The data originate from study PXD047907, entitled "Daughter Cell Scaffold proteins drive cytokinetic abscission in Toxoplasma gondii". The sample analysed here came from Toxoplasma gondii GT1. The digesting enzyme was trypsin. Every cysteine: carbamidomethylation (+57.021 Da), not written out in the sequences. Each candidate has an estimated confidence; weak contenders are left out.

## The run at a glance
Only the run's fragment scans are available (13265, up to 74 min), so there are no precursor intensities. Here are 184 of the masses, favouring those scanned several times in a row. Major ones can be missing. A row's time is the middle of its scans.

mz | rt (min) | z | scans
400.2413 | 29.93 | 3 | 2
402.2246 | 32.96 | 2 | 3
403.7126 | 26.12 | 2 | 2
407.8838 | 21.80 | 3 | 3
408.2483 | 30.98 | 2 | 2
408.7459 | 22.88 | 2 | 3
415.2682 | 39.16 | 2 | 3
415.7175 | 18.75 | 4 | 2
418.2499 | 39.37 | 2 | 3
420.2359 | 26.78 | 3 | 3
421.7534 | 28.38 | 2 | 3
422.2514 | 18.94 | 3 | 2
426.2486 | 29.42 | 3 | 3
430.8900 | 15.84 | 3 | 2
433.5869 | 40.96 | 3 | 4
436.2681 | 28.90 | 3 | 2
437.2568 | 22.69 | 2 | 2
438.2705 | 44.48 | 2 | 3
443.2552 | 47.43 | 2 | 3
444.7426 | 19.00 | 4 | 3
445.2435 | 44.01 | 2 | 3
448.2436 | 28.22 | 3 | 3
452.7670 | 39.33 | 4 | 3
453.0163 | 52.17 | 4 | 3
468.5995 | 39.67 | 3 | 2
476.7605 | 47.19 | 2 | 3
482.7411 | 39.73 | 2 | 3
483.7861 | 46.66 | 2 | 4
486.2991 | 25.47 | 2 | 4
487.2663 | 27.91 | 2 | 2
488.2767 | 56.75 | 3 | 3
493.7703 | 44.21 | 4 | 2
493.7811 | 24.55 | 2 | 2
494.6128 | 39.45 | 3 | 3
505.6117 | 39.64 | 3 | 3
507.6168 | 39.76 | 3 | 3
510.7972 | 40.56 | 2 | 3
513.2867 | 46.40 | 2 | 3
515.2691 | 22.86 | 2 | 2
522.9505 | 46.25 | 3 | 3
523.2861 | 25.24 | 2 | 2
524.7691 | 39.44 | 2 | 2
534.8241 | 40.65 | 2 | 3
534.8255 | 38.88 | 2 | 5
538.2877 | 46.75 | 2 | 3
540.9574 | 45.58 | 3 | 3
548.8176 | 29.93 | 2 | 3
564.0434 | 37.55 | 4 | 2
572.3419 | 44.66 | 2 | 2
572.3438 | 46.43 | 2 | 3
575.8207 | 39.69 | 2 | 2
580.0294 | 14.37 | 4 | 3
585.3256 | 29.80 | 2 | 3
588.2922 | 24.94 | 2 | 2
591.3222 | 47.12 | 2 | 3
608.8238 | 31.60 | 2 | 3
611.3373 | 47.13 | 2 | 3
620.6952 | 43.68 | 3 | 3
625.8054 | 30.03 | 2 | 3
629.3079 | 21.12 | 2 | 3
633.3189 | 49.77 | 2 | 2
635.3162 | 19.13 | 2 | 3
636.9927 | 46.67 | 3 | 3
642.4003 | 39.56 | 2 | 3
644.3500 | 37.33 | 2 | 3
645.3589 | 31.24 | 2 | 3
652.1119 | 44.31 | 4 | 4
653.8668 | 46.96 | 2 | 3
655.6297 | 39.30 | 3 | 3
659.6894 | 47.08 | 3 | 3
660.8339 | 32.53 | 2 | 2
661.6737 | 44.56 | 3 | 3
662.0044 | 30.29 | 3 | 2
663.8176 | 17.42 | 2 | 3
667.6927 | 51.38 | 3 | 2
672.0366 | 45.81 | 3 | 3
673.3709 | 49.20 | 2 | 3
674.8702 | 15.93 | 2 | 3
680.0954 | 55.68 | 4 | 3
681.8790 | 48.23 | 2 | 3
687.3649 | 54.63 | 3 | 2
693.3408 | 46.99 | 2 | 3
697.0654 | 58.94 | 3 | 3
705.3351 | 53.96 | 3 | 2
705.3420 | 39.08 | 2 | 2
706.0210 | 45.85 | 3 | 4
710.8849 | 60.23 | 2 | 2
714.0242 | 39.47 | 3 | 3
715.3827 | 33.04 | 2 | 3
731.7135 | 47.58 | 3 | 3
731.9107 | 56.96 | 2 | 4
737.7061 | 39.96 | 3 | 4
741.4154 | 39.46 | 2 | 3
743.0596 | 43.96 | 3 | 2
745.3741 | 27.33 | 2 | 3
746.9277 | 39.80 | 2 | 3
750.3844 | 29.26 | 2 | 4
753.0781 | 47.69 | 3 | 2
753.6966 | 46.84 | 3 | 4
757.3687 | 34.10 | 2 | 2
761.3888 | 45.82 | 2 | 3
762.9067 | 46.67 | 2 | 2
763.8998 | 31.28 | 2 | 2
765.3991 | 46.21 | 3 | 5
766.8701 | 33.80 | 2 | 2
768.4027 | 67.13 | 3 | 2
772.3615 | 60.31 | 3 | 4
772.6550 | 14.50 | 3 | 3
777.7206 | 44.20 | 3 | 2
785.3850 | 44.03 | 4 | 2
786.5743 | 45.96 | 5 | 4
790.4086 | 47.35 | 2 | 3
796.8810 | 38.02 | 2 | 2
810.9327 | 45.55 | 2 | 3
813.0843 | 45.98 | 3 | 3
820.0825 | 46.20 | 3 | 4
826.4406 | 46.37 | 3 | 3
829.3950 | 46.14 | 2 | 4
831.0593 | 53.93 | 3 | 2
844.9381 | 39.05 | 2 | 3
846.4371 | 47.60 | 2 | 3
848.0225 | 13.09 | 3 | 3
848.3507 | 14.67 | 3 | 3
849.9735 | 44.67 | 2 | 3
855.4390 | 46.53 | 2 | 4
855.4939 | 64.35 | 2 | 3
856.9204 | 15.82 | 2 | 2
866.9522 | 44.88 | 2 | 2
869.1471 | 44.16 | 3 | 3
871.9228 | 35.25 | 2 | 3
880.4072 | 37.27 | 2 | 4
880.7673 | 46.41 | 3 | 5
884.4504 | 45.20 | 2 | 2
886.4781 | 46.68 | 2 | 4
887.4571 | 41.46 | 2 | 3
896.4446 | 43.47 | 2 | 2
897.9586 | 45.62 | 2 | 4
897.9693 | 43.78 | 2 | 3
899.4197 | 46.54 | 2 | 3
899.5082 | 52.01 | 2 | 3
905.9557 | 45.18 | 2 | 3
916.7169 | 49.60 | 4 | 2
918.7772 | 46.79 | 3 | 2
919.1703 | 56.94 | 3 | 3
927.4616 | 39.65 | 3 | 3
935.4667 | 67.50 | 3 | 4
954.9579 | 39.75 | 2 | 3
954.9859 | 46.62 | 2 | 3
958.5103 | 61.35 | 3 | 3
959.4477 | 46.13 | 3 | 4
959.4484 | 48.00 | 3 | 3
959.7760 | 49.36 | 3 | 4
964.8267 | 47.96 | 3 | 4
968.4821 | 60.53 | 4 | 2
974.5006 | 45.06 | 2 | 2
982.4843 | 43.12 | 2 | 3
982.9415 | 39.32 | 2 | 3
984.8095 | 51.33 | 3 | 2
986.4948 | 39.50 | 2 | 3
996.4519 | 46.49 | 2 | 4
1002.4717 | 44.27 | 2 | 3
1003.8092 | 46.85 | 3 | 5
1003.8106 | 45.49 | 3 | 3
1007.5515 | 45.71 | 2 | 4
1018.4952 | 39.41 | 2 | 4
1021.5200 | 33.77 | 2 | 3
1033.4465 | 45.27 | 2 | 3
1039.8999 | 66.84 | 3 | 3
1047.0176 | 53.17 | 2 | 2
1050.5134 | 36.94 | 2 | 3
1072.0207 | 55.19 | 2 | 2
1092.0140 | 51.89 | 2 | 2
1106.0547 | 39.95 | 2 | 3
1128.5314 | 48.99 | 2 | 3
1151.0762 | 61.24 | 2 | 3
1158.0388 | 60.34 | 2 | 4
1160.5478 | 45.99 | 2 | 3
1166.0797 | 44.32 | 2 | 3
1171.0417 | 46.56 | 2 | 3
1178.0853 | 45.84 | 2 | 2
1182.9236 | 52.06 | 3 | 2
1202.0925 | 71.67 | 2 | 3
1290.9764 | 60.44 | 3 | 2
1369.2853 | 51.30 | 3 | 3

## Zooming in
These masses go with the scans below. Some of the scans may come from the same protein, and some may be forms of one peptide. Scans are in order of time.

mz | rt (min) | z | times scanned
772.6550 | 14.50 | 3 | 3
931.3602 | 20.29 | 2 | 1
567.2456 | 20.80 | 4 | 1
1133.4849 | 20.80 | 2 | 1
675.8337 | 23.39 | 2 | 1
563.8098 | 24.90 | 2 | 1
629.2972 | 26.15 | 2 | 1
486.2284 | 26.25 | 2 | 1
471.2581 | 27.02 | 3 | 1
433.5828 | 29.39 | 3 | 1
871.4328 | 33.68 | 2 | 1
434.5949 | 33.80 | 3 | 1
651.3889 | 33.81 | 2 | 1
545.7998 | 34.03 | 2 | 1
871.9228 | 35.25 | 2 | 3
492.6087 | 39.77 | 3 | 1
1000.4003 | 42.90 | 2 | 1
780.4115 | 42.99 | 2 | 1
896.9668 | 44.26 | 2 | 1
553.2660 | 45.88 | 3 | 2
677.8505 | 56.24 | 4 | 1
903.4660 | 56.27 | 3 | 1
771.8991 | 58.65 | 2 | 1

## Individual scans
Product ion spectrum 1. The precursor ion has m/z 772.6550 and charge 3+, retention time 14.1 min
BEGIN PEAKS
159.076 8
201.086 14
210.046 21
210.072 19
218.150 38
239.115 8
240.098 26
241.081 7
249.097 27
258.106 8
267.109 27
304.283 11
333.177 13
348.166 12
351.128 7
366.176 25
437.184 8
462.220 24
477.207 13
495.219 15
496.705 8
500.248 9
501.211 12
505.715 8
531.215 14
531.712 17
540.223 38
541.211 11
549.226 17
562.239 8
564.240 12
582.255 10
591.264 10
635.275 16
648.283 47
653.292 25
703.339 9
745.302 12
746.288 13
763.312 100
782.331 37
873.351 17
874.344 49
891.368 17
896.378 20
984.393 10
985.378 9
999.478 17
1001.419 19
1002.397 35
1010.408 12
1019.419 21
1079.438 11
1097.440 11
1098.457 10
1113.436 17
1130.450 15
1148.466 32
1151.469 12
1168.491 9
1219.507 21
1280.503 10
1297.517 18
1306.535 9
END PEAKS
Fragment ions: no assignments
Sequences that fit: none found

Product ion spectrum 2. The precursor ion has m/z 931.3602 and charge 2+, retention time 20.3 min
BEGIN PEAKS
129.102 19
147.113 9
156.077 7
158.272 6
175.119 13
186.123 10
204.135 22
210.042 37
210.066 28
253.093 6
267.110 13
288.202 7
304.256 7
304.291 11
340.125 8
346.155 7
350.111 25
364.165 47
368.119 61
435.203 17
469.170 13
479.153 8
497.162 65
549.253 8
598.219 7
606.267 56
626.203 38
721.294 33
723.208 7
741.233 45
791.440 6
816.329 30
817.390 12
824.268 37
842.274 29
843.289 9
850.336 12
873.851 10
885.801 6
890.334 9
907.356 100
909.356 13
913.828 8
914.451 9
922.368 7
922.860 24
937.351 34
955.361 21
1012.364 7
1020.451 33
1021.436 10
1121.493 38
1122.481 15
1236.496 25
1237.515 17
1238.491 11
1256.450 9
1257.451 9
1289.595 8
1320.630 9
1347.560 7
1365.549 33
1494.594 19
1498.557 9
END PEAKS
Fragment ions:
147.113 y1
204.135 y2
364.165 y3
435.203 y4
549.253 y5
606.267 y6
721.294 y7
850.336 y8
907.356 y9
1020.451 y10
1121.493 y11
1236.496 y12
1365.549 y13
1494.594 y14
816.329 y15^2
873.851 y16^2
368.119 b3
497.162 b4
626.203 b5
741.233 b6
842.274 b7
955.361 b8
1256.450 b11
1498.557 b14
129.102 y1-18
186.123 y2-18
346.155 y3-18
890.334 y9-17
1347.560 y13-18
350.111 b3-18
479.153 b4-18
723.208 b6-18
824.268 b7-18
937.351 b8-18
340.125 a3
469.170 a4
922.368 parent-18^2
922.860 parent-17^2
253.093 internal-DH
267.110 internal-HE
1257.451 b11 iso1
Sequences that fit: {"DDHEEDTIGEDGNACGK": 0.99}
From: Profilin (TGGT1_293690, S7UIQ6)

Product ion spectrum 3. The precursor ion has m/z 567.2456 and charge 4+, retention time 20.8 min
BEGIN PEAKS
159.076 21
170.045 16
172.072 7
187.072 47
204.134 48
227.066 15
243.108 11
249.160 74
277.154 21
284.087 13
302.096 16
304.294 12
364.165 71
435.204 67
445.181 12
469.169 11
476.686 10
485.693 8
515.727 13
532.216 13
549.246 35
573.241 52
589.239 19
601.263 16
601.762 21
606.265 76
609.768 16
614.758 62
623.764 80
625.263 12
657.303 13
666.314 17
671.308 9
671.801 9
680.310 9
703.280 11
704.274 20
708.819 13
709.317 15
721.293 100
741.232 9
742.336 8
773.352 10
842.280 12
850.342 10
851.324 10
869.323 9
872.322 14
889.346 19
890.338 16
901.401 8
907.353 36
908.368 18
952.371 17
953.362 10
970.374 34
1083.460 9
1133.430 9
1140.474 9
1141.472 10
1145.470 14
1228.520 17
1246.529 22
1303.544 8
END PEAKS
Relative to scan 2, this peptide measures about 404.25 Da heavier. Recurring here: that scan's y2, y3, y4, y5, y6, y7, y8 and y9. Moved by the same mass: that scan's b4 to 901.401 (b7 here), b6 to 1145.470 (b9 here), b7 to 1246.529 (b10 here).
Fragment ions:
204.134 y2
364.165 y3
435.204 y4
549.246 y5
606.265 y6
721.293 y7
850.342 y8
907.353 y9
277.154 b2
901.401 b7
515.727 b8^2
1145.470 b9
573.241 b9^2
1246.529 b10
623.764 b10^2
680.310 b11^2
708.819 b12^2
532.216 y5-17
589.239 y6-17
703.280 y7-18
704.274 y7-17
889.346 y9-18
890.338 y9-17
445.181 y9-18^2
1228.520 b10-18
614.758 b10-18^2
671.308 b11-18^2
671.801 b11-17^2
249.160 a2
159.076 internal-GE-28
172.072 internal-GN
187.072 internal-GE
243.108 internal-GNA
284.087 internal-GED-18
302.096 internal-GED
709.317 b12^2 iso1
Sequences that fit: {"LYKDDHEEDTIGEDGNACGK": 0.99}
From: Profilin (TGGT1_293690, S7UIQ6)

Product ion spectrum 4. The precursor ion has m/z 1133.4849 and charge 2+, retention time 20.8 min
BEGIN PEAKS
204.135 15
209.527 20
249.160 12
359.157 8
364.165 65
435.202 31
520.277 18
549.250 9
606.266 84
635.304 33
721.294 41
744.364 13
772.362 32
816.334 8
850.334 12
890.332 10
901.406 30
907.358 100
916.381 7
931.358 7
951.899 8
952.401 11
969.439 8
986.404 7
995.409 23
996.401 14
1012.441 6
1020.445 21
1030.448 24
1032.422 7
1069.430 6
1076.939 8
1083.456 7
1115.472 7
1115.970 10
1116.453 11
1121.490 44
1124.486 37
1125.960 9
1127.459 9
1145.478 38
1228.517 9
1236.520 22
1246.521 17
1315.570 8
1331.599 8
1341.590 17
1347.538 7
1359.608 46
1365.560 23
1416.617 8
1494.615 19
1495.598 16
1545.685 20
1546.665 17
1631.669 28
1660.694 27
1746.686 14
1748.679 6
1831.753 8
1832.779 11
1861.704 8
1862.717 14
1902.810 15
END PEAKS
The same neutral mass as scan 3, at another charge and at about the same time. Recurring here: scan 3's y2, y3, y4, y5, y6, y7, y8 and y9.
Fragment ions:
204.135 y2
364.165 y3
435.202 y4
549.250 y5
606.266 y6
721.294 y7
850.334 y8
907.358 y9
1020.445 y10
1121.490 y11
1236.520 y12
1365.560 y13
1494.615 y14
1631.669 y15
816.334 y15^2
1746.686 y16
1861.704 y17
931.358 y17^2
995.409 y18^2
1076.939 y19^2
520.277 b4
635.304 b5
772.362 b6
901.406 b7
1030.448 b8
1145.478 b9
1246.521 b10
1359.608 b11
1416.617 b12
1545.685 b13
1660.694 b14
1831.753 b16
916.381 b16^2
1902.810 b17
951.899 b17^2
890.332 y9-17
1347.538 y13-18
986.404 y18-18^2
1012.441 b8-18
1127.459 b9-18
1228.517 b10-18
1341.590 b11-18
249.160 a2
744.364 a6
1124.486 parent-18^2
359.157 internal-KDD
952.401 b17^2 iso1
1862.717 y17 iso1
Sequences that fit: {"LYKDDHEEDTIGEDGNACGK": 0.99}
From: Profilin (TGGT1_293690, S7UIQ6)

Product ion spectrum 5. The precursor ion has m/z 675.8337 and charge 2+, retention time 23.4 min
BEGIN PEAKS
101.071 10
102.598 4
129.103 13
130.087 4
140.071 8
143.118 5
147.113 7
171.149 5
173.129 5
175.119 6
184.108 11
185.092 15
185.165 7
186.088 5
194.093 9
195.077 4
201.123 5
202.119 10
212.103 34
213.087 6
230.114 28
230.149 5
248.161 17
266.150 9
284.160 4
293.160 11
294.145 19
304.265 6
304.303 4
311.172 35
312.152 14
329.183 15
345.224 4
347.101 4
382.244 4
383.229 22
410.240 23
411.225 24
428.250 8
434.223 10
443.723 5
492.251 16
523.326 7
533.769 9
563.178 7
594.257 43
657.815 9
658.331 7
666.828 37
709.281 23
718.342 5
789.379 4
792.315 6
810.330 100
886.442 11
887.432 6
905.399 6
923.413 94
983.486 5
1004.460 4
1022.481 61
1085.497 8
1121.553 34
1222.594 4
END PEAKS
Fragment ions:
147.113 y1
248.161 y2
434.223 y4
594.257 y5
709.281 y6
810.330 y7
923.413 y8
1022.481 y9
1121.553 y10
1222.594 y11
230.114 b2
329.183 b3
428.250 b4
129.103 y1-18
130.087 y1-17
230.149 y2-18
792.315 y7-18
905.399 y8-18
1004.460 y9-18
212.103 b2-18
213.087 b2-17
311.172 b3-18
312.152 b3-17
410.240 b4-18
411.225 b4-17
523.326 b5-18
1085.497 b10-18
101.071 a1
202.119 a2
666.828 parent-18^2
173.129 internal-TV-28
201.123 internal-TV
347.101 internal-CGE
Sequences that fit: {"QTVVITDCGETK": 0.99}
From: Peptidyl-prolyl cis-trans isomerase (TGGT1_230520, S7V2B3)

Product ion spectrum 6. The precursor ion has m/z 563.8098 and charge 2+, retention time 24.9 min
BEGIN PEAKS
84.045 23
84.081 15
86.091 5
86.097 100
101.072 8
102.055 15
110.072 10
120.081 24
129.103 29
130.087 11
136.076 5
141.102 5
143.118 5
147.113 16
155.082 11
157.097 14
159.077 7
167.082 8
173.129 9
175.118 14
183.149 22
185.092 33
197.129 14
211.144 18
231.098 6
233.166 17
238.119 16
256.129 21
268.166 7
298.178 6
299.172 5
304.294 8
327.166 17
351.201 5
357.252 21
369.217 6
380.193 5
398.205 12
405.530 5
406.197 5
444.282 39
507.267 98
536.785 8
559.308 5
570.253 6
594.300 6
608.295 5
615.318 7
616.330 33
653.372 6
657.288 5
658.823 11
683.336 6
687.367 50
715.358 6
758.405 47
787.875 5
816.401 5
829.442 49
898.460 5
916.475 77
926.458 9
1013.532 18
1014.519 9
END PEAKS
Fragment ions:
147.113 y1
357.252 y3
444.282 y4
559.308 y5
616.330 y6
687.367 y7
758.405 y8
829.442 y9
916.475 y10
1013.532 y11
507.267 y11^2
211.144 b2
298.178 b3
369.217 b4
683.336 b8
129.103 y1-18
130.087 y1-17
898.460 y10-18
351.201 b4-18
183.149 a2
157.097 internal-PS-28
159.077 internal-SA
167.082 internal-PS-18
185.092 internal-PS
238.119 internal-PSA-18
256.129 internal-PSA
327.166 internal-PSAA
398.205 internal-PSAAA
84.081 imm K-17
86.097 imm L/I
Sequences that fit: {"IPSAAAGDSPIK": 0.99}
From: Microneme protein 21 (TGRH88_042550, A0A7J6K0L7)

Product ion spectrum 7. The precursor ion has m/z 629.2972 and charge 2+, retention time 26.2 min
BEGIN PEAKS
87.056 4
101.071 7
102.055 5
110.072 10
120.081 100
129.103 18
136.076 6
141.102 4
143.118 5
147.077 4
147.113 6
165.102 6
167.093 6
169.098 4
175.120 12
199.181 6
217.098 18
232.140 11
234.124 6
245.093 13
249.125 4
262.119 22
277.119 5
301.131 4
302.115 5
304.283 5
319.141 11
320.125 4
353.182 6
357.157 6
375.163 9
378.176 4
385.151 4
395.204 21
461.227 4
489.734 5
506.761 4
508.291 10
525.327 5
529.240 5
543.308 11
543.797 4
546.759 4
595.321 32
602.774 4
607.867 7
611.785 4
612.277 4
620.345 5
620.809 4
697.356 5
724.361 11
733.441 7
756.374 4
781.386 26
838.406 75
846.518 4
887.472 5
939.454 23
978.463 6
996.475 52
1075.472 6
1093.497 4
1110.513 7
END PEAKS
Fragment ions:
175.120 y1
232.140 y2
395.204 y3
508.291 y4
595.321 y5
724.361 y6
781.386 y7
838.406 y8
939.454 y9
996.475 y10
1110.513 y11
262.119 b2
319.141 b3
378.176 y3-17
461.227 y9-18^2
978.463 y10-18
489.734 y10-18^2
1093.497 y11-17
546.759 y11-18^2
245.093 b2-17
301.131 b3-18
302.115 b3-17
234.124 a2
87.056 imm N
102.055 imm E
120.081 imm F
136.076 imm Y
Sequences that fit: {"FNGTGGESIYGR": 0.99}
From: Peptidyl-prolyl cis-trans isomerase (TGGT1_230520, S7V2B3)

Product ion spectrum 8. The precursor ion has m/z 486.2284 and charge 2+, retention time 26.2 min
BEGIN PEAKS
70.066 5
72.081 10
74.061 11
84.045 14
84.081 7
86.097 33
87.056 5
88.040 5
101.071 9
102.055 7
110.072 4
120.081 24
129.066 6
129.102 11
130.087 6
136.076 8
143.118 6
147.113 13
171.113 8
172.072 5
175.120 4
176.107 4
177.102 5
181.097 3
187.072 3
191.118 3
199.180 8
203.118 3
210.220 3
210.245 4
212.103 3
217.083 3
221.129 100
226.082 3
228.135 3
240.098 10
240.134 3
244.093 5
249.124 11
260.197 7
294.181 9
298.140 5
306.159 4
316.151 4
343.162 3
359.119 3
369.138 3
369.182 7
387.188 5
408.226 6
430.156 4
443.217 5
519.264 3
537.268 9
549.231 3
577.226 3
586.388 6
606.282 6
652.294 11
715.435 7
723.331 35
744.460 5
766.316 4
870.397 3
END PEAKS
Fragment ions:
147.113 y1
294.181 y2
408.226 y3
537.268 y4
652.294 y5
723.331 y6
870.397 y7
249.124 b2
129.102 y1-18
130.087 y1-17
74.061 a1
221.129 a2
187.072 internal-AD
226.082 internal-EN-18
244.093 internal-EN
359.119 internal-DEN
430.156 internal-ADEN
84.045 imm E-18
84.081 imm K-17
87.056 imm N
88.040 imm D
102.055 imm E
120.081 imm F
Sequences that fit: {"TFADENFK": 0.99}
From: Peptidyl-prolyl cis-trans isomerase (TGGT1_230520, S7V2B3)

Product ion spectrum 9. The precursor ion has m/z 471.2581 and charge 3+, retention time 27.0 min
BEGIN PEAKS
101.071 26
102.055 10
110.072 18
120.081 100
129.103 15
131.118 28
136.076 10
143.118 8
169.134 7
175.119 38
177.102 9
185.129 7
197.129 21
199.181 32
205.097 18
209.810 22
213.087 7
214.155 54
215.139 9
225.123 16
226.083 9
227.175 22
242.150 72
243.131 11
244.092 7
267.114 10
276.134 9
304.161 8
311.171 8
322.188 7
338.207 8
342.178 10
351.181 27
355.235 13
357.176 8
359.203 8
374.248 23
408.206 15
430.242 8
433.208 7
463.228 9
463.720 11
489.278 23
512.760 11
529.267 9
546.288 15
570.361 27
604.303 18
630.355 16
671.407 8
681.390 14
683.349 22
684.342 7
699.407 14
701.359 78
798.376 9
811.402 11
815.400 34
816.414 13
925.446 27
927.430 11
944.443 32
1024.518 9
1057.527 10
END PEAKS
Fragment ions:
175.119 y1
374.248 y3
489.278 y4
604.303 y5
701.359 y6
351.181 y6^2
815.400 y7
408.206 y7^2
944.443 y8
1057.527 y9
529.267 y9^2
242.150 b2
355.235 b3
683.349 y6-18
342.178 y6-18^2
798.376 y7-17
463.720 y8-18^2
225.123 b2-17
338.207 b3-17
214.155 a2
199.181 internal-LL-28
213.087 internal-PD
226.083 internal-EN-18
227.175 internal-LL
244.092 internal-EN
357.176 internal-LEN
101.071 imm Q
102.055 imm E
Sequences that fit: {"IQLLENPDDAKR": 0.99}
From: Kelch motif protein (TGGT1_319340, S7UK33)

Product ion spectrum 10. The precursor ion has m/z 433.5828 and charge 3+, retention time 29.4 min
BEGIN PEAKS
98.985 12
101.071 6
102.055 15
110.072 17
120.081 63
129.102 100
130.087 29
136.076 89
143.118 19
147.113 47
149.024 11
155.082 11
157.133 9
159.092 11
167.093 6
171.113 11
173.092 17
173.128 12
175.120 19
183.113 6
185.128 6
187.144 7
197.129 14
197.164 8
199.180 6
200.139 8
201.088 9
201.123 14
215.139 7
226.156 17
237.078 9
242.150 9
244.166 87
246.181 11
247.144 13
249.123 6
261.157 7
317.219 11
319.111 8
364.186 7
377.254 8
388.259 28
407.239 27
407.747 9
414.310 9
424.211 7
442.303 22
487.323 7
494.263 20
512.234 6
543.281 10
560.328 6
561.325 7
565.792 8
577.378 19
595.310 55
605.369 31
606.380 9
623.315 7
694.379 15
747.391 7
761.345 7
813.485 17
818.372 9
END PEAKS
Fragment ions:
147.113 y1
244.166 y2
494.263 y4
595.310 y5
694.379 y6
442.303 b4
605.369 b5
129.102 y1-18
130.087 y1-17
226.156 y2-18
414.310 a4
364.186 internal-SLY
136.076 imm Y
Sequences that fit: {"KISLYVTSYPK": 0.99}
From: Microneme protein 21 (TGRH88_042550, A0A7J6K0L7)

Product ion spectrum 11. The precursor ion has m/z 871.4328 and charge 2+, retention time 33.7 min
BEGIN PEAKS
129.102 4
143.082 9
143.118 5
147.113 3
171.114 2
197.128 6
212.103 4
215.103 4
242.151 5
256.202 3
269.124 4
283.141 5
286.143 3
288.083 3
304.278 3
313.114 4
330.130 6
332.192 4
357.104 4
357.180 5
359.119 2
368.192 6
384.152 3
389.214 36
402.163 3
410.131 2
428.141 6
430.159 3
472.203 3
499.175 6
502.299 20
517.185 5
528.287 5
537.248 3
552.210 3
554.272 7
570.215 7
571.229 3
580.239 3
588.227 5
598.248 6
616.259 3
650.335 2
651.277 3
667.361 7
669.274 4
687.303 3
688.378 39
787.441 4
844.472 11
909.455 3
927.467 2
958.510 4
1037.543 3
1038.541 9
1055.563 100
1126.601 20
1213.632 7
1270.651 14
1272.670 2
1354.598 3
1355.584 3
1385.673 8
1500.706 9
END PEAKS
Fragment ions:
147.113 y1
332.192 y3
389.214 y4
502.299 y5
688.378 y6
787.441 y7
844.472 y8
958.510 y9
1055.563 y10
528.287 y10^2
1126.601 y11
1213.632 y12
1270.651 y13
1385.673 y14
1500.706 y15
143.082 b2
242.151 b3
357.180 b4
472.203 b5
616.259 b7
129.102 y1-18
1038.541 y10-17
598.248 b7-18
143.118 internal-AV-28
171.114 internal-AV
212.103 internal-PN
215.103 internal-VD
269.124 internal-PNG
283.141 internal-APN
288.083 internal-DDG
330.130 internal-VDD
368.192 internal-PNGV
554.272 internal-PNGVW
667.361 internal-PNGVWI
Sequences that fit: {"AAVDDGSAPNGVWIGGQK": 0.99}
From: Profilin (TGGT1_293690, S7UIQ6)

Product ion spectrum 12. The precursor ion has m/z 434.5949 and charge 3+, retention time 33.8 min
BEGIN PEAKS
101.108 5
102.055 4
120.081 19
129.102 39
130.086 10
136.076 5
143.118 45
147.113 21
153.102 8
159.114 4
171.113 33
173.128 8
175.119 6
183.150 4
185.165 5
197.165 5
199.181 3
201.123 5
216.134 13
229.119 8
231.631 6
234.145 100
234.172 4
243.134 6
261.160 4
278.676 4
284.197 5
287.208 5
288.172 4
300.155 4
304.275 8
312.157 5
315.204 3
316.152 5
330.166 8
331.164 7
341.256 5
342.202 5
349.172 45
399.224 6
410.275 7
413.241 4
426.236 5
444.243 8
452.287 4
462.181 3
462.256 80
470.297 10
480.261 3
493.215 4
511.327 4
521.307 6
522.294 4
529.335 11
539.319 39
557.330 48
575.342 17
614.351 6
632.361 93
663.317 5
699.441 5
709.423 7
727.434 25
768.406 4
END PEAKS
Fragment ions:
147.113 y1
234.145 y2
349.172 y3
462.256 y4
231.631 y4^2
575.342 y5
288.172 y5^2
632.361 y6
341.256 b3
470.297 b4
557.330 b5
727.434 b7
129.102 y1-18
130.086 y1-17
216.134 y2-18
331.164 y3-18
444.243 y4-18
614.351 y6-18
452.287 b4-18
539.319 b5-18
709.423 b7-18
101.108 a1
529.335 a5
699.441 a7
143.118 internal-LG-28
171.113 internal-LG
173.128 internal-SL-28
201.123 internal-SL
229.119 internal-LD
243.134 internal-LE
284.197 internal-LGI
312.157 internal-LES-18
316.152 internal-LDS
330.166 internal-LES
342.202 internal-VLE
399.224 internal-GILD
102.055 imm E
Sequences that fit: {"KVLESLGILDSK": 0.99}
From: Microneme protein 21 (TGRH88_042550, A0A7J6K0L7)

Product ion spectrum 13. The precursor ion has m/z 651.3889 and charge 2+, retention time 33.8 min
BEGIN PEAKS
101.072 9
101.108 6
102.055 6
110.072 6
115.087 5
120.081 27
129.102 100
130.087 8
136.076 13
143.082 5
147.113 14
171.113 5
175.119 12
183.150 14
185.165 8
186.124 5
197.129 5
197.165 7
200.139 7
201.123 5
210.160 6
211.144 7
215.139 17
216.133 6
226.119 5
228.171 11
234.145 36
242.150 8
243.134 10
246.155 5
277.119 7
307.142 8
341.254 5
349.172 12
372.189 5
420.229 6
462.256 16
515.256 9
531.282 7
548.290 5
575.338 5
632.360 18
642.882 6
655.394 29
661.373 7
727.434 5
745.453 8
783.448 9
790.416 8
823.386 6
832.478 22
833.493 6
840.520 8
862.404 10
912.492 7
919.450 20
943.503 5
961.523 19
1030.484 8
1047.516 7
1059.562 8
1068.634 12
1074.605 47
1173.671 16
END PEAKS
The same neutral mass as scan 12, in a different charge state and at about the same time. Recurring here: that scan's b3, b7, y1, y2, y3, y4, y5 and y6.
Fragment ions:
147.113 y1
234.145 y2
349.172 y3
462.256 y4
575.338 y5
632.360 y6
745.453 y7
832.478 y8
961.523 y9
1074.605 y10
1173.671 y11
228.171 b2
341.254 b3
727.434 b7
840.520 b8
1068.634 b10
129.102 y1-18
130.087 y1-17
216.133 y2-18
943.503 y9-18
210.160 b2-18
211.144 b2-17
101.108 a1
642.882 parent-17^2
102.055 imm E
Sequences that fit: {"KVLESLGILDSK": 0.99}
From: Microneme protein 21 (TGRH88_042550, A0A7J6K0L7)

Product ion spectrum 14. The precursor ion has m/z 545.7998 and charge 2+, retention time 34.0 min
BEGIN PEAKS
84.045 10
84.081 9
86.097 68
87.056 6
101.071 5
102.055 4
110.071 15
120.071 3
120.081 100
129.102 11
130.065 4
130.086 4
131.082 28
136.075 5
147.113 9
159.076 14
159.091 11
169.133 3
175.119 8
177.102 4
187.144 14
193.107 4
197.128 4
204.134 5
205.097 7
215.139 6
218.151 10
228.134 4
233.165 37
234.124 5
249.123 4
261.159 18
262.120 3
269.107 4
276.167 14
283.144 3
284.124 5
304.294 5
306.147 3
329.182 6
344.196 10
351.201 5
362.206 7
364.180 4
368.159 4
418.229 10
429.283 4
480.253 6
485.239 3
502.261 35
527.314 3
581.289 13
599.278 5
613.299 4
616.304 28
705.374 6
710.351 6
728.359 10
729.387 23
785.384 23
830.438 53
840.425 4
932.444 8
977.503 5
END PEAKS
Fragment ions:
175.119 y1
276.167 y2
502.261 y4
616.304 y5
729.387 y6
830.438 y7
977.503 y8
261.159 b2
362.206 b3
485.239 y4-17
599.278 y5-17
480.253 y8-18^2
344.196 b3-18
233.165 a2
187.144 internal-TL-28
197.128 internal-TL-18
215.139 internal-TL
228.134 internal-LN
249.123 internal-FT
329.182 internal-TLN
84.045 imm E-18
86.097 imm L/I
87.056 imm N
102.055 imm E
120.081 imm F
Sequences that fit: {"LFTLNPETR": 0.99}
From: Microneme protein 21 (TGRH88_042550, A0A7J6K0L7)
Likely also present: SAFGFYAEAK/2 at m/z 545.76, with y1 147.113, b2 159.076, y2 218.151, b3 306.147, y4 418.229, y5 581.289, y6 728.359, y7 785.384, y8 932.444

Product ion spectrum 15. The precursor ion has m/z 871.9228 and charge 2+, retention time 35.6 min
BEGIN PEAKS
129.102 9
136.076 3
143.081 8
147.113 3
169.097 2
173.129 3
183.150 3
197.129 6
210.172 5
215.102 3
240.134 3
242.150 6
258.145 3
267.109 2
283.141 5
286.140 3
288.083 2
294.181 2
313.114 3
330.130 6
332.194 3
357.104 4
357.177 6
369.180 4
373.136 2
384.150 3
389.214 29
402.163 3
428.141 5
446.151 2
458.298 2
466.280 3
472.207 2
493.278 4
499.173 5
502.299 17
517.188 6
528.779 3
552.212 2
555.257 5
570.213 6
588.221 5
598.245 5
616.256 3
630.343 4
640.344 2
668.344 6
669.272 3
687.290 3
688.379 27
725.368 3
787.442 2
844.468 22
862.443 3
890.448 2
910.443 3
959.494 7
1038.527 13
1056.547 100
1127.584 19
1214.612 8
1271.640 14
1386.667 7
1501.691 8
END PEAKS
Compared with scan 11, this peptide measures about 0.98 Da heavier. The peaks in common include that scan's b7, y1, y3, y4, y5, y6, y7 and y8. Moved by the same mass, divided by the ion's charge: scan 11's y9 to 959.494, y10 to 1056.547, y10^2 to 528.779, y11 to 1127.584, y12 to 1214.612.
Fragment ions:
147.113 y1
332.194 y3
389.214 y4
502.299 y5
688.379 y6
787.442 y7
844.468 y8
959.494 y9
1056.547 y10
528.779 y10^2
1127.584 y11
1214.612 y12
1271.640 y13
1386.667 y14
1501.691 y15
143.081 b2
242.150 b3
357.177 b4
472.207 b5
616.256 b7
687.290 b8
129.102 y1-18
258.145 y2-17
598.245 b7-18
169.097 internal-AP
215.102 internal-VD
286.140 internal-AVD
288.083 internal-DDG
330.130 internal-VDD
555.257 internal-PN(+0.98)GVW
668.344 internal-PN(+0.98)GVWI
Sequences that fit: {"AAVDDGSAPN(+0.98)GVWIGGQK": 0.99}
From: Profilin (TGGT1_293690, S7UIQ6)

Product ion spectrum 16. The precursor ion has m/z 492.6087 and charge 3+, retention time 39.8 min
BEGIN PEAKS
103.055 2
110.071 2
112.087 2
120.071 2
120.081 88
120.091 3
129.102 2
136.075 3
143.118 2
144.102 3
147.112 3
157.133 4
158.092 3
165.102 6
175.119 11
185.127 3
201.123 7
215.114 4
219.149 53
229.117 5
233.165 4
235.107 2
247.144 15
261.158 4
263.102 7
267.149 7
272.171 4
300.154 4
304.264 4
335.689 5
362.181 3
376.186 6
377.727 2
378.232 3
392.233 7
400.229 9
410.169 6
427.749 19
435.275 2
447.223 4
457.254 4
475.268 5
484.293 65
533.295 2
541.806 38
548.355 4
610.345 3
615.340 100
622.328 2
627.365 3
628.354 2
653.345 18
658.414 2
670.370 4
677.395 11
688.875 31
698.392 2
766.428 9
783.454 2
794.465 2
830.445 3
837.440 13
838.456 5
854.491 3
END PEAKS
Fragment ions:
175.119 y1
400.229 y4
670.370 y7
335.689 y7^2
783.454 y8
392.233 y8^2
854.491 y9
427.749 y9^2
484.293 y10^2
541.806 y11^2
615.340 y12^2
688.875 y13^2
247.144 b2
622.328 b5
158.092 y1-17
215.114 y2-17
653.345 y7-17
766.428 y8-17
533.295 y11-17^2
219.149 a2
157.133 internal-IA-28
185.127 internal-IA
201.123 internal-DI-28
229.117 internal-DI
235.107 internal-FD-28
263.102 internal-FD
300.154 internal-DIA
376.186 internal-FDI
410.169 internal-FFD
447.223 internal-FDIA
112.087 imm R-17
120.081 imm F
Sequences that fit: {"VFFDIAIGGRPAGR": 0.99}
From: Peptidyl-prolyl cis-trans isomerase (TGGT1_230520, S7V2B3)

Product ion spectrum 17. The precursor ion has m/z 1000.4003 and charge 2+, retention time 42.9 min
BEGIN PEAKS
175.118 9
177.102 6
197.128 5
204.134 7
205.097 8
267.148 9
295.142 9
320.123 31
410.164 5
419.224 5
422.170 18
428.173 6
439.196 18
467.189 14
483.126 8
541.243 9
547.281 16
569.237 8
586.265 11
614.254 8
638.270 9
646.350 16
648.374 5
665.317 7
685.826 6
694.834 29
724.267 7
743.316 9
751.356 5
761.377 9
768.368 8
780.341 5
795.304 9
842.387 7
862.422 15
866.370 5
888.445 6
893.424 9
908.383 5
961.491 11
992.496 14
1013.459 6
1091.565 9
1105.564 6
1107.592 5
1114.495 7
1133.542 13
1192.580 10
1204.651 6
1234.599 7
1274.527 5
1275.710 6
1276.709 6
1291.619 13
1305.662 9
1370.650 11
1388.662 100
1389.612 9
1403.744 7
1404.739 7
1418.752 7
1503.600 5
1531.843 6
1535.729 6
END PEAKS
Fragment ions:
175.118 y1
638.270 y5
751.356 y6
866.370 y7
1013.459 y8
1114.495 y9
1274.527 y10
1503.600 y12
205.097 b2
177.102 a2
Sequences that fit: {"GFEYNDCTFDITMCAR": 0.90}
From: Profilin (TGGT1_293690, S7UIQ6)

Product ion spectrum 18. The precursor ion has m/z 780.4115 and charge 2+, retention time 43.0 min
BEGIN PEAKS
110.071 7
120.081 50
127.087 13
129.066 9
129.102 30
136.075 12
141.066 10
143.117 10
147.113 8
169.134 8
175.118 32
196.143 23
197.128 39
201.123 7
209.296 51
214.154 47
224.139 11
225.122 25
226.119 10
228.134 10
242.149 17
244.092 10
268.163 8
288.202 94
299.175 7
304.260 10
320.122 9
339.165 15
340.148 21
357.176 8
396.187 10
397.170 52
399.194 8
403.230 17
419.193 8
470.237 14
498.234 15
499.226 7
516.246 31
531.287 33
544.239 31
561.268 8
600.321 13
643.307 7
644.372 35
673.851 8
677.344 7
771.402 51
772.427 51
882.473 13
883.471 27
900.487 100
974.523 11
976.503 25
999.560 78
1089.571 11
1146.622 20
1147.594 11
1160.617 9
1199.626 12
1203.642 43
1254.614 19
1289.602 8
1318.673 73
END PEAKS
Fragment ions:
175.118 y1
288.202 y2
403.230 y3
531.287 y4
644.372 y5
772.427 y6
900.487 y7
999.560 y8
1146.622 y9
1203.642 y10
1318.673 y11
242.149 b2
357.176 b3
561.268 b5
882.473 y7-18
224.139 b2-18
225.122 b2-17
339.165 b3-18
340.148 b3-17
396.187 b4-18
397.170 b4-17
544.239 b5-17
643.307 b6-17
1254.614 b11-18
214.154 a2
771.402 parent-18^2
228.134 internal-VQ
244.092 internal-QD
320.122 internal-DGF
419.193 internal-DGFV
120.081 imm F
Sequences that fit: {"QLDGFVQQIQDLR": 0.99}
From: Kelch motif protein (TGGT1_319340, S7UK33)

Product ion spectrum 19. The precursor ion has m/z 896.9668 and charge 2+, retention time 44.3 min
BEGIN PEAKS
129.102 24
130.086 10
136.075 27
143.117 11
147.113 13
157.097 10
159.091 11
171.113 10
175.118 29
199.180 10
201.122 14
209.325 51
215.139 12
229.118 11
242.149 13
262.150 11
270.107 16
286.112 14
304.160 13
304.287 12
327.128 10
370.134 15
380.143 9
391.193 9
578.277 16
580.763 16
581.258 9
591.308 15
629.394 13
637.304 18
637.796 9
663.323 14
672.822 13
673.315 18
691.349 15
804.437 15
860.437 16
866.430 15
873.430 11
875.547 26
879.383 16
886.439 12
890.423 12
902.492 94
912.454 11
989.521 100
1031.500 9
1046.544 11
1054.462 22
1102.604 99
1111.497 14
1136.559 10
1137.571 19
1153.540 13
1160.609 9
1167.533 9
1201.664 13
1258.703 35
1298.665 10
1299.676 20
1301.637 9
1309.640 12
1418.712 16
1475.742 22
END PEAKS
Fragment ions:
175.118 y1
262.150 y2
391.193 y3
591.308 y5
902.492 y8
989.521 y9
1102.604 y10
1201.664 y11
1258.703 y12
1418.712 y13
1475.742 y14
673.315 b7-18
873.430 b9-18
Sequences that fit: {"FGIGCGVLSPTLSIESR": 0.99}
From: RNA helicase (TGGT1_259220, S7UYE5)

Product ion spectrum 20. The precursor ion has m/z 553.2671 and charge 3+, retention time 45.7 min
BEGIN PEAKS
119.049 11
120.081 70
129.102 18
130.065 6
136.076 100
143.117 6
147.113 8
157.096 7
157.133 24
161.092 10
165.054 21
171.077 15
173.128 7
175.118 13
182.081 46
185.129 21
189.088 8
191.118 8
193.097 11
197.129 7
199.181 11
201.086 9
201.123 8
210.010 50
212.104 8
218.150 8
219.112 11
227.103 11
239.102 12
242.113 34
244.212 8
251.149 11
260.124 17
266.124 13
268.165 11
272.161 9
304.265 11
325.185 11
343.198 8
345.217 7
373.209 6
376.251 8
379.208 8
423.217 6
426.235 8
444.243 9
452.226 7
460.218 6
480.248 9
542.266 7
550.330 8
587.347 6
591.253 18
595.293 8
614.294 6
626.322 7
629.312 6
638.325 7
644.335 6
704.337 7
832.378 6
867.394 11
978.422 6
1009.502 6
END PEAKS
Fragment ions:
182.081 y1
239.102 y2
591.253 y5
704.337 y6
867.394 y7
189.088 b2
260.124 b3
373.209 b4
444.243 b5
978.422 y8-18
171.077 b2-18
242.113 b3-18
426.235 b5-18
644.335 b7-18
161.092 a2
157.133 internal-AL-28
185.129 internal-AL
191.118 internal-AF-28
201.086 internal-AE
219.112 internal-AF
251.149 internal-LH
266.124 internal-HQ
272.161 internal-SAL
343.198 internal-SALA
379.208 internal-LHQ
120.081 imm F
136.076 imm Y
Sequences that fit: {"TSALAFAEYLHQSGY": 0.99}
From: Profilin (TGGT1_293690, S7UIQ6)

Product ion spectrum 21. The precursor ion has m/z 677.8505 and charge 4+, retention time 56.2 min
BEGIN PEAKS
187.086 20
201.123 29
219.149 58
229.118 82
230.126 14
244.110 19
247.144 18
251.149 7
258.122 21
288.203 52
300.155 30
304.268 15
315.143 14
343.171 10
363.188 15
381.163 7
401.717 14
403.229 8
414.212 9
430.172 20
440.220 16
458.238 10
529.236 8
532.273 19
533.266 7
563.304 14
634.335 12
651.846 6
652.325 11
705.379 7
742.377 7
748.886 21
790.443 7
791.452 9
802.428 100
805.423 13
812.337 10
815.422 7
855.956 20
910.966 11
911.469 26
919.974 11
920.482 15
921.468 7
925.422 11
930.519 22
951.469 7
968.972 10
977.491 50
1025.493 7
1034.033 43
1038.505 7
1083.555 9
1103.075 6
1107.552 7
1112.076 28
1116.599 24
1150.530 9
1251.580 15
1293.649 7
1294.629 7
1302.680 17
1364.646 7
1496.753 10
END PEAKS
Fragment ions:
363.188 y3
563.304 y5
634.335 y6
705.379 y7
802.428 y8
401.717 y8^2
930.519 y9
1116.599 y10
1302.680 y11
651.846 y11^2
1496.753 y13
748.886 y13^2
805.423 y14^2
855.956 y15^2
919.974 y16^2
977.491 y17^2
1034.033 y18^2
1083.555 y19^2
1112.076 y20^2
229.118 b2
300.155 b3
230.126 y4-17^2
910.966 y16-18^2
911.469 y16-17^2
968.972 y17-17^2
1103.075 y20-18^2
201.123 a2
258.122 internal-AW
315.143 internal-AWG
381.163 internal-GHW
414.212 internal-AWGV
430.172 internal-DAWG
920.482 y16^2 iso1
Sequences that fit: {"IDAWGVIDQTIGHWWKPAASLSEK": 0.99}
From: Microneme protein 21 (TGRH88_042550, A0A7J6K0L7)

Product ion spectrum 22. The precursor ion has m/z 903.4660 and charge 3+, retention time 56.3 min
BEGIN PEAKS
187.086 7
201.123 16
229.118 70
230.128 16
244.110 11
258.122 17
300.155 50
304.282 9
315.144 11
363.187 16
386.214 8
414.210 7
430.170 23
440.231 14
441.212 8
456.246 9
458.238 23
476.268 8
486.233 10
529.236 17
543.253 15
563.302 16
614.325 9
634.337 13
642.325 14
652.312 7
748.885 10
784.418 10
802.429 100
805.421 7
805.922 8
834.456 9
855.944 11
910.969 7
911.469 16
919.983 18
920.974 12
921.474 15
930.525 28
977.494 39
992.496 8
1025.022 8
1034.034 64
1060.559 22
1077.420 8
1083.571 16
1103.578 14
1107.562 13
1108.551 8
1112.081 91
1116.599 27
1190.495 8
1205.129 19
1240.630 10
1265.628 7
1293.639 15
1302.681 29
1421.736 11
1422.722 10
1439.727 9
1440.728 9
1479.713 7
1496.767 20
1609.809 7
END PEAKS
Same neutral mass as scan 21, at another charge and at about the same time. Recurring here: that scan's y13^2, y14^2, y15^2, y16^2, y17^2, y18^2, y19^2 and y20^2.
Fragment ions:
363.187 y3
476.268 y4
563.302 y5
634.337 y6
802.429 y8
930.525 y9
1116.599 y10
1302.681 y11
1439.727 y12
1496.767 y13
748.885 y13^2
805.421 y14^2
855.944 y15^2
919.983 y16^2
977.494 y17^2
1034.034 y18^2
1083.571 y19^2
1112.081 y20^2
1205.129 y21^2
1240.630 y22^2
229.118 b2
300.155 b3
486.233 b4
543.253 b5
642.325 b6
230.128 y4-17^2
784.418 y8-18
1421.736 y12-18
1422.722 y12-17
1479.713 y13-17
910.969 y16-18^2
911.469 y16-17^2
1025.022 y18-18^2
1103.578 y20-17^2
1108.551 b20-17^2
201.123 a2
458.238 a4
614.325 a6
244.110 internal-WG
258.122 internal-AW
315.144 internal-AWG
414.210 internal-AWGV
430.170 internal-DAWG
456.246 internal-VIDQ
805.922 y14^2 iso1
1440.728 y12 iso1
Sequences that fit: {"IDAWGVIDQTIGHWWKPAASLSEK": 0.99}
From: Microneme protein 21 (TGRH88_042550, A0A7J6K0L7)

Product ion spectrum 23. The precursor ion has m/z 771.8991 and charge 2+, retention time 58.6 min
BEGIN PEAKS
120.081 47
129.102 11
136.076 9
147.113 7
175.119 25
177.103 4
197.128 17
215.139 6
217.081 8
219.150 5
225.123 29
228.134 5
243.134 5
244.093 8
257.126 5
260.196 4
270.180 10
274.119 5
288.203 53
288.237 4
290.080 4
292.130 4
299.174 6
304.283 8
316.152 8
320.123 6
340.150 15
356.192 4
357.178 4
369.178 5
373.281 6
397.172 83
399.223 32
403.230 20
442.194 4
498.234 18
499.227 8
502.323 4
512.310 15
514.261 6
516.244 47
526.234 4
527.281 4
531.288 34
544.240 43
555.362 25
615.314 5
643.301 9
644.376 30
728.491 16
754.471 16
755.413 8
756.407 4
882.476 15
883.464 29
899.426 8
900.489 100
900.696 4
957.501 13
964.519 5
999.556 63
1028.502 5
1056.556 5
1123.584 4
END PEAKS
Compared with scan 18, this peptide measures about 17.02 Da lighter. The peaks in common include scan 18's y1, y2, y3, y4, y5, y7 and y8. Shifted by that mass: that scan's b2 to 225.123, b3 to 340.150, b5 to 544.240.
Fragment ions:
175.119 y1
288.203 y2
403.230 y3
531.288 y4
644.376 y5
900.489 y7
999.556 y8
225.123 b2
340.150 b3
397.172 b4
544.240 b5
899.426 b8
514.261 y4-17
882.476 y7-18
883.464 y7-17
526.234 b5-18
197.128 a2
369.178 a4
516.244 a5
228.134 internal-VQ
244.093 internal-QD
257.126 internal-QQ
320.123 internal-DGF
356.192 internal-VQQ
357.178 internal-IQD
120.081 imm F
Sequences that fit: {"(-17.03)-QLDGFVQQIQDLR": 0.99}
From: Kelch motif protein (TGGT1_319340, S7UK33)

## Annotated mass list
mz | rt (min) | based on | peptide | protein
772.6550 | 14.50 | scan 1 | unknown | -
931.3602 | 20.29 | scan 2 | DDHEEDTIGEDGNACGK | Profilin (S7UIQ6)
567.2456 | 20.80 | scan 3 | LYKDDHEEDTIGEDGNACGK | Profilin (S7UIQ6)
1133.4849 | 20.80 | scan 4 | LYKDDHEEDTIGEDGNACGK | Profilin (S7UIQ6)
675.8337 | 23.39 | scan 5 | QTVVITDCGETK | Peptidyl-prolyl cis-trans isomerase (S7V2B3)
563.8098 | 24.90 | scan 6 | IPSAAAGDSPIK | TGRH88_042550
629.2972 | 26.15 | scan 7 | FNGTGGESIYGR | Peptidyl-prolyl cis-trans isomerase (S7V2B3)
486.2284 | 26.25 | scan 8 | TFADENFK | Peptidyl-prolyl cis-trans isomerase (S7V2B3)
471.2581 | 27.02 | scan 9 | IQLLENPDDAKR | Kelch motif protein (S7UK33)
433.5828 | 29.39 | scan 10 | KISLYVTSYPK | TGRH88_042550
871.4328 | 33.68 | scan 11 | AAVDDGSAPNGVWIGGQK | Profilin (S7UIQ6)
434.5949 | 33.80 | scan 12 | KVLESLGILDSK | TGRH88_042550
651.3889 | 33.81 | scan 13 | KVLESLGILDSK | TGRH88_042550
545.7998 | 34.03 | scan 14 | LFTLNPETR | TGRH88_042550
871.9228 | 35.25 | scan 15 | AAVDDGSAPN(+0.98)GVWIGGQK | Profilin (S7UIQ6)
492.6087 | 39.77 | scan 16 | VFFDIAIGGRPAGR | Peptidyl-prolyl cis-trans isomerase (S7V2B3)
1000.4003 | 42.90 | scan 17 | GFEYNDCTFDITMCAR | Profilin (S7UIQ6)
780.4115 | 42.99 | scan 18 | QLDGFVQQIQDLR | Kelch motif protein (S7UK33)
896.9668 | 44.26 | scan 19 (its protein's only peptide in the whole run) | FGIGCGVLSPTLSIESR | RNA helicase (S7UYE5) (rests on one peptide)
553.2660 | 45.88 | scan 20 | TSALAFAEYLHQSGY | Profilin (S7UIQ6)
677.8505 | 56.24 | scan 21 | IDAWGVIDQTIGHWWKPAASLSEK | TGRH88_042550
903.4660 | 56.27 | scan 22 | IDAWGVIDQTIGHWWKPAASLSEK | TGRH88_042550
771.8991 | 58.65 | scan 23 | (-17.03)-QLDGFVQQIQDLR | Kelch motif protein (S7UK33)

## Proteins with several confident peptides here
- Scans 2, 3, 4, 11, 15, 17 and 20: 5 peptides of Profilin (TGGT1_293690, S7UIQ6). These scans cover residues 47-66, 77-94, 103-118 and 151-165 of its 165 residues.
- Scans 5, 7, 8 and 16: 4 peptides of Peptidyl-prolyl cis-trans isomerase (TGGT1_230520, S7V2B3). These scans cover residues 71-84, 142-161 and 226-237 of its 237 residues.
- Scans 6, 10, 12, 13, 14, 21 and 22: 5 peptides of Microneme protein 21 (TGRH88_042550, A0A7J6K0L7). These scans cover residues 61-72, 82-93, 203-226, 271-279 and 296-306 of its 347 residues.
- Scans 9, 18 and 23: 2 peptides of Kelch motif protein (TGGT1_319340, S7UK33). These scans cover residues 206-218 and 299-310 of its 481 residues.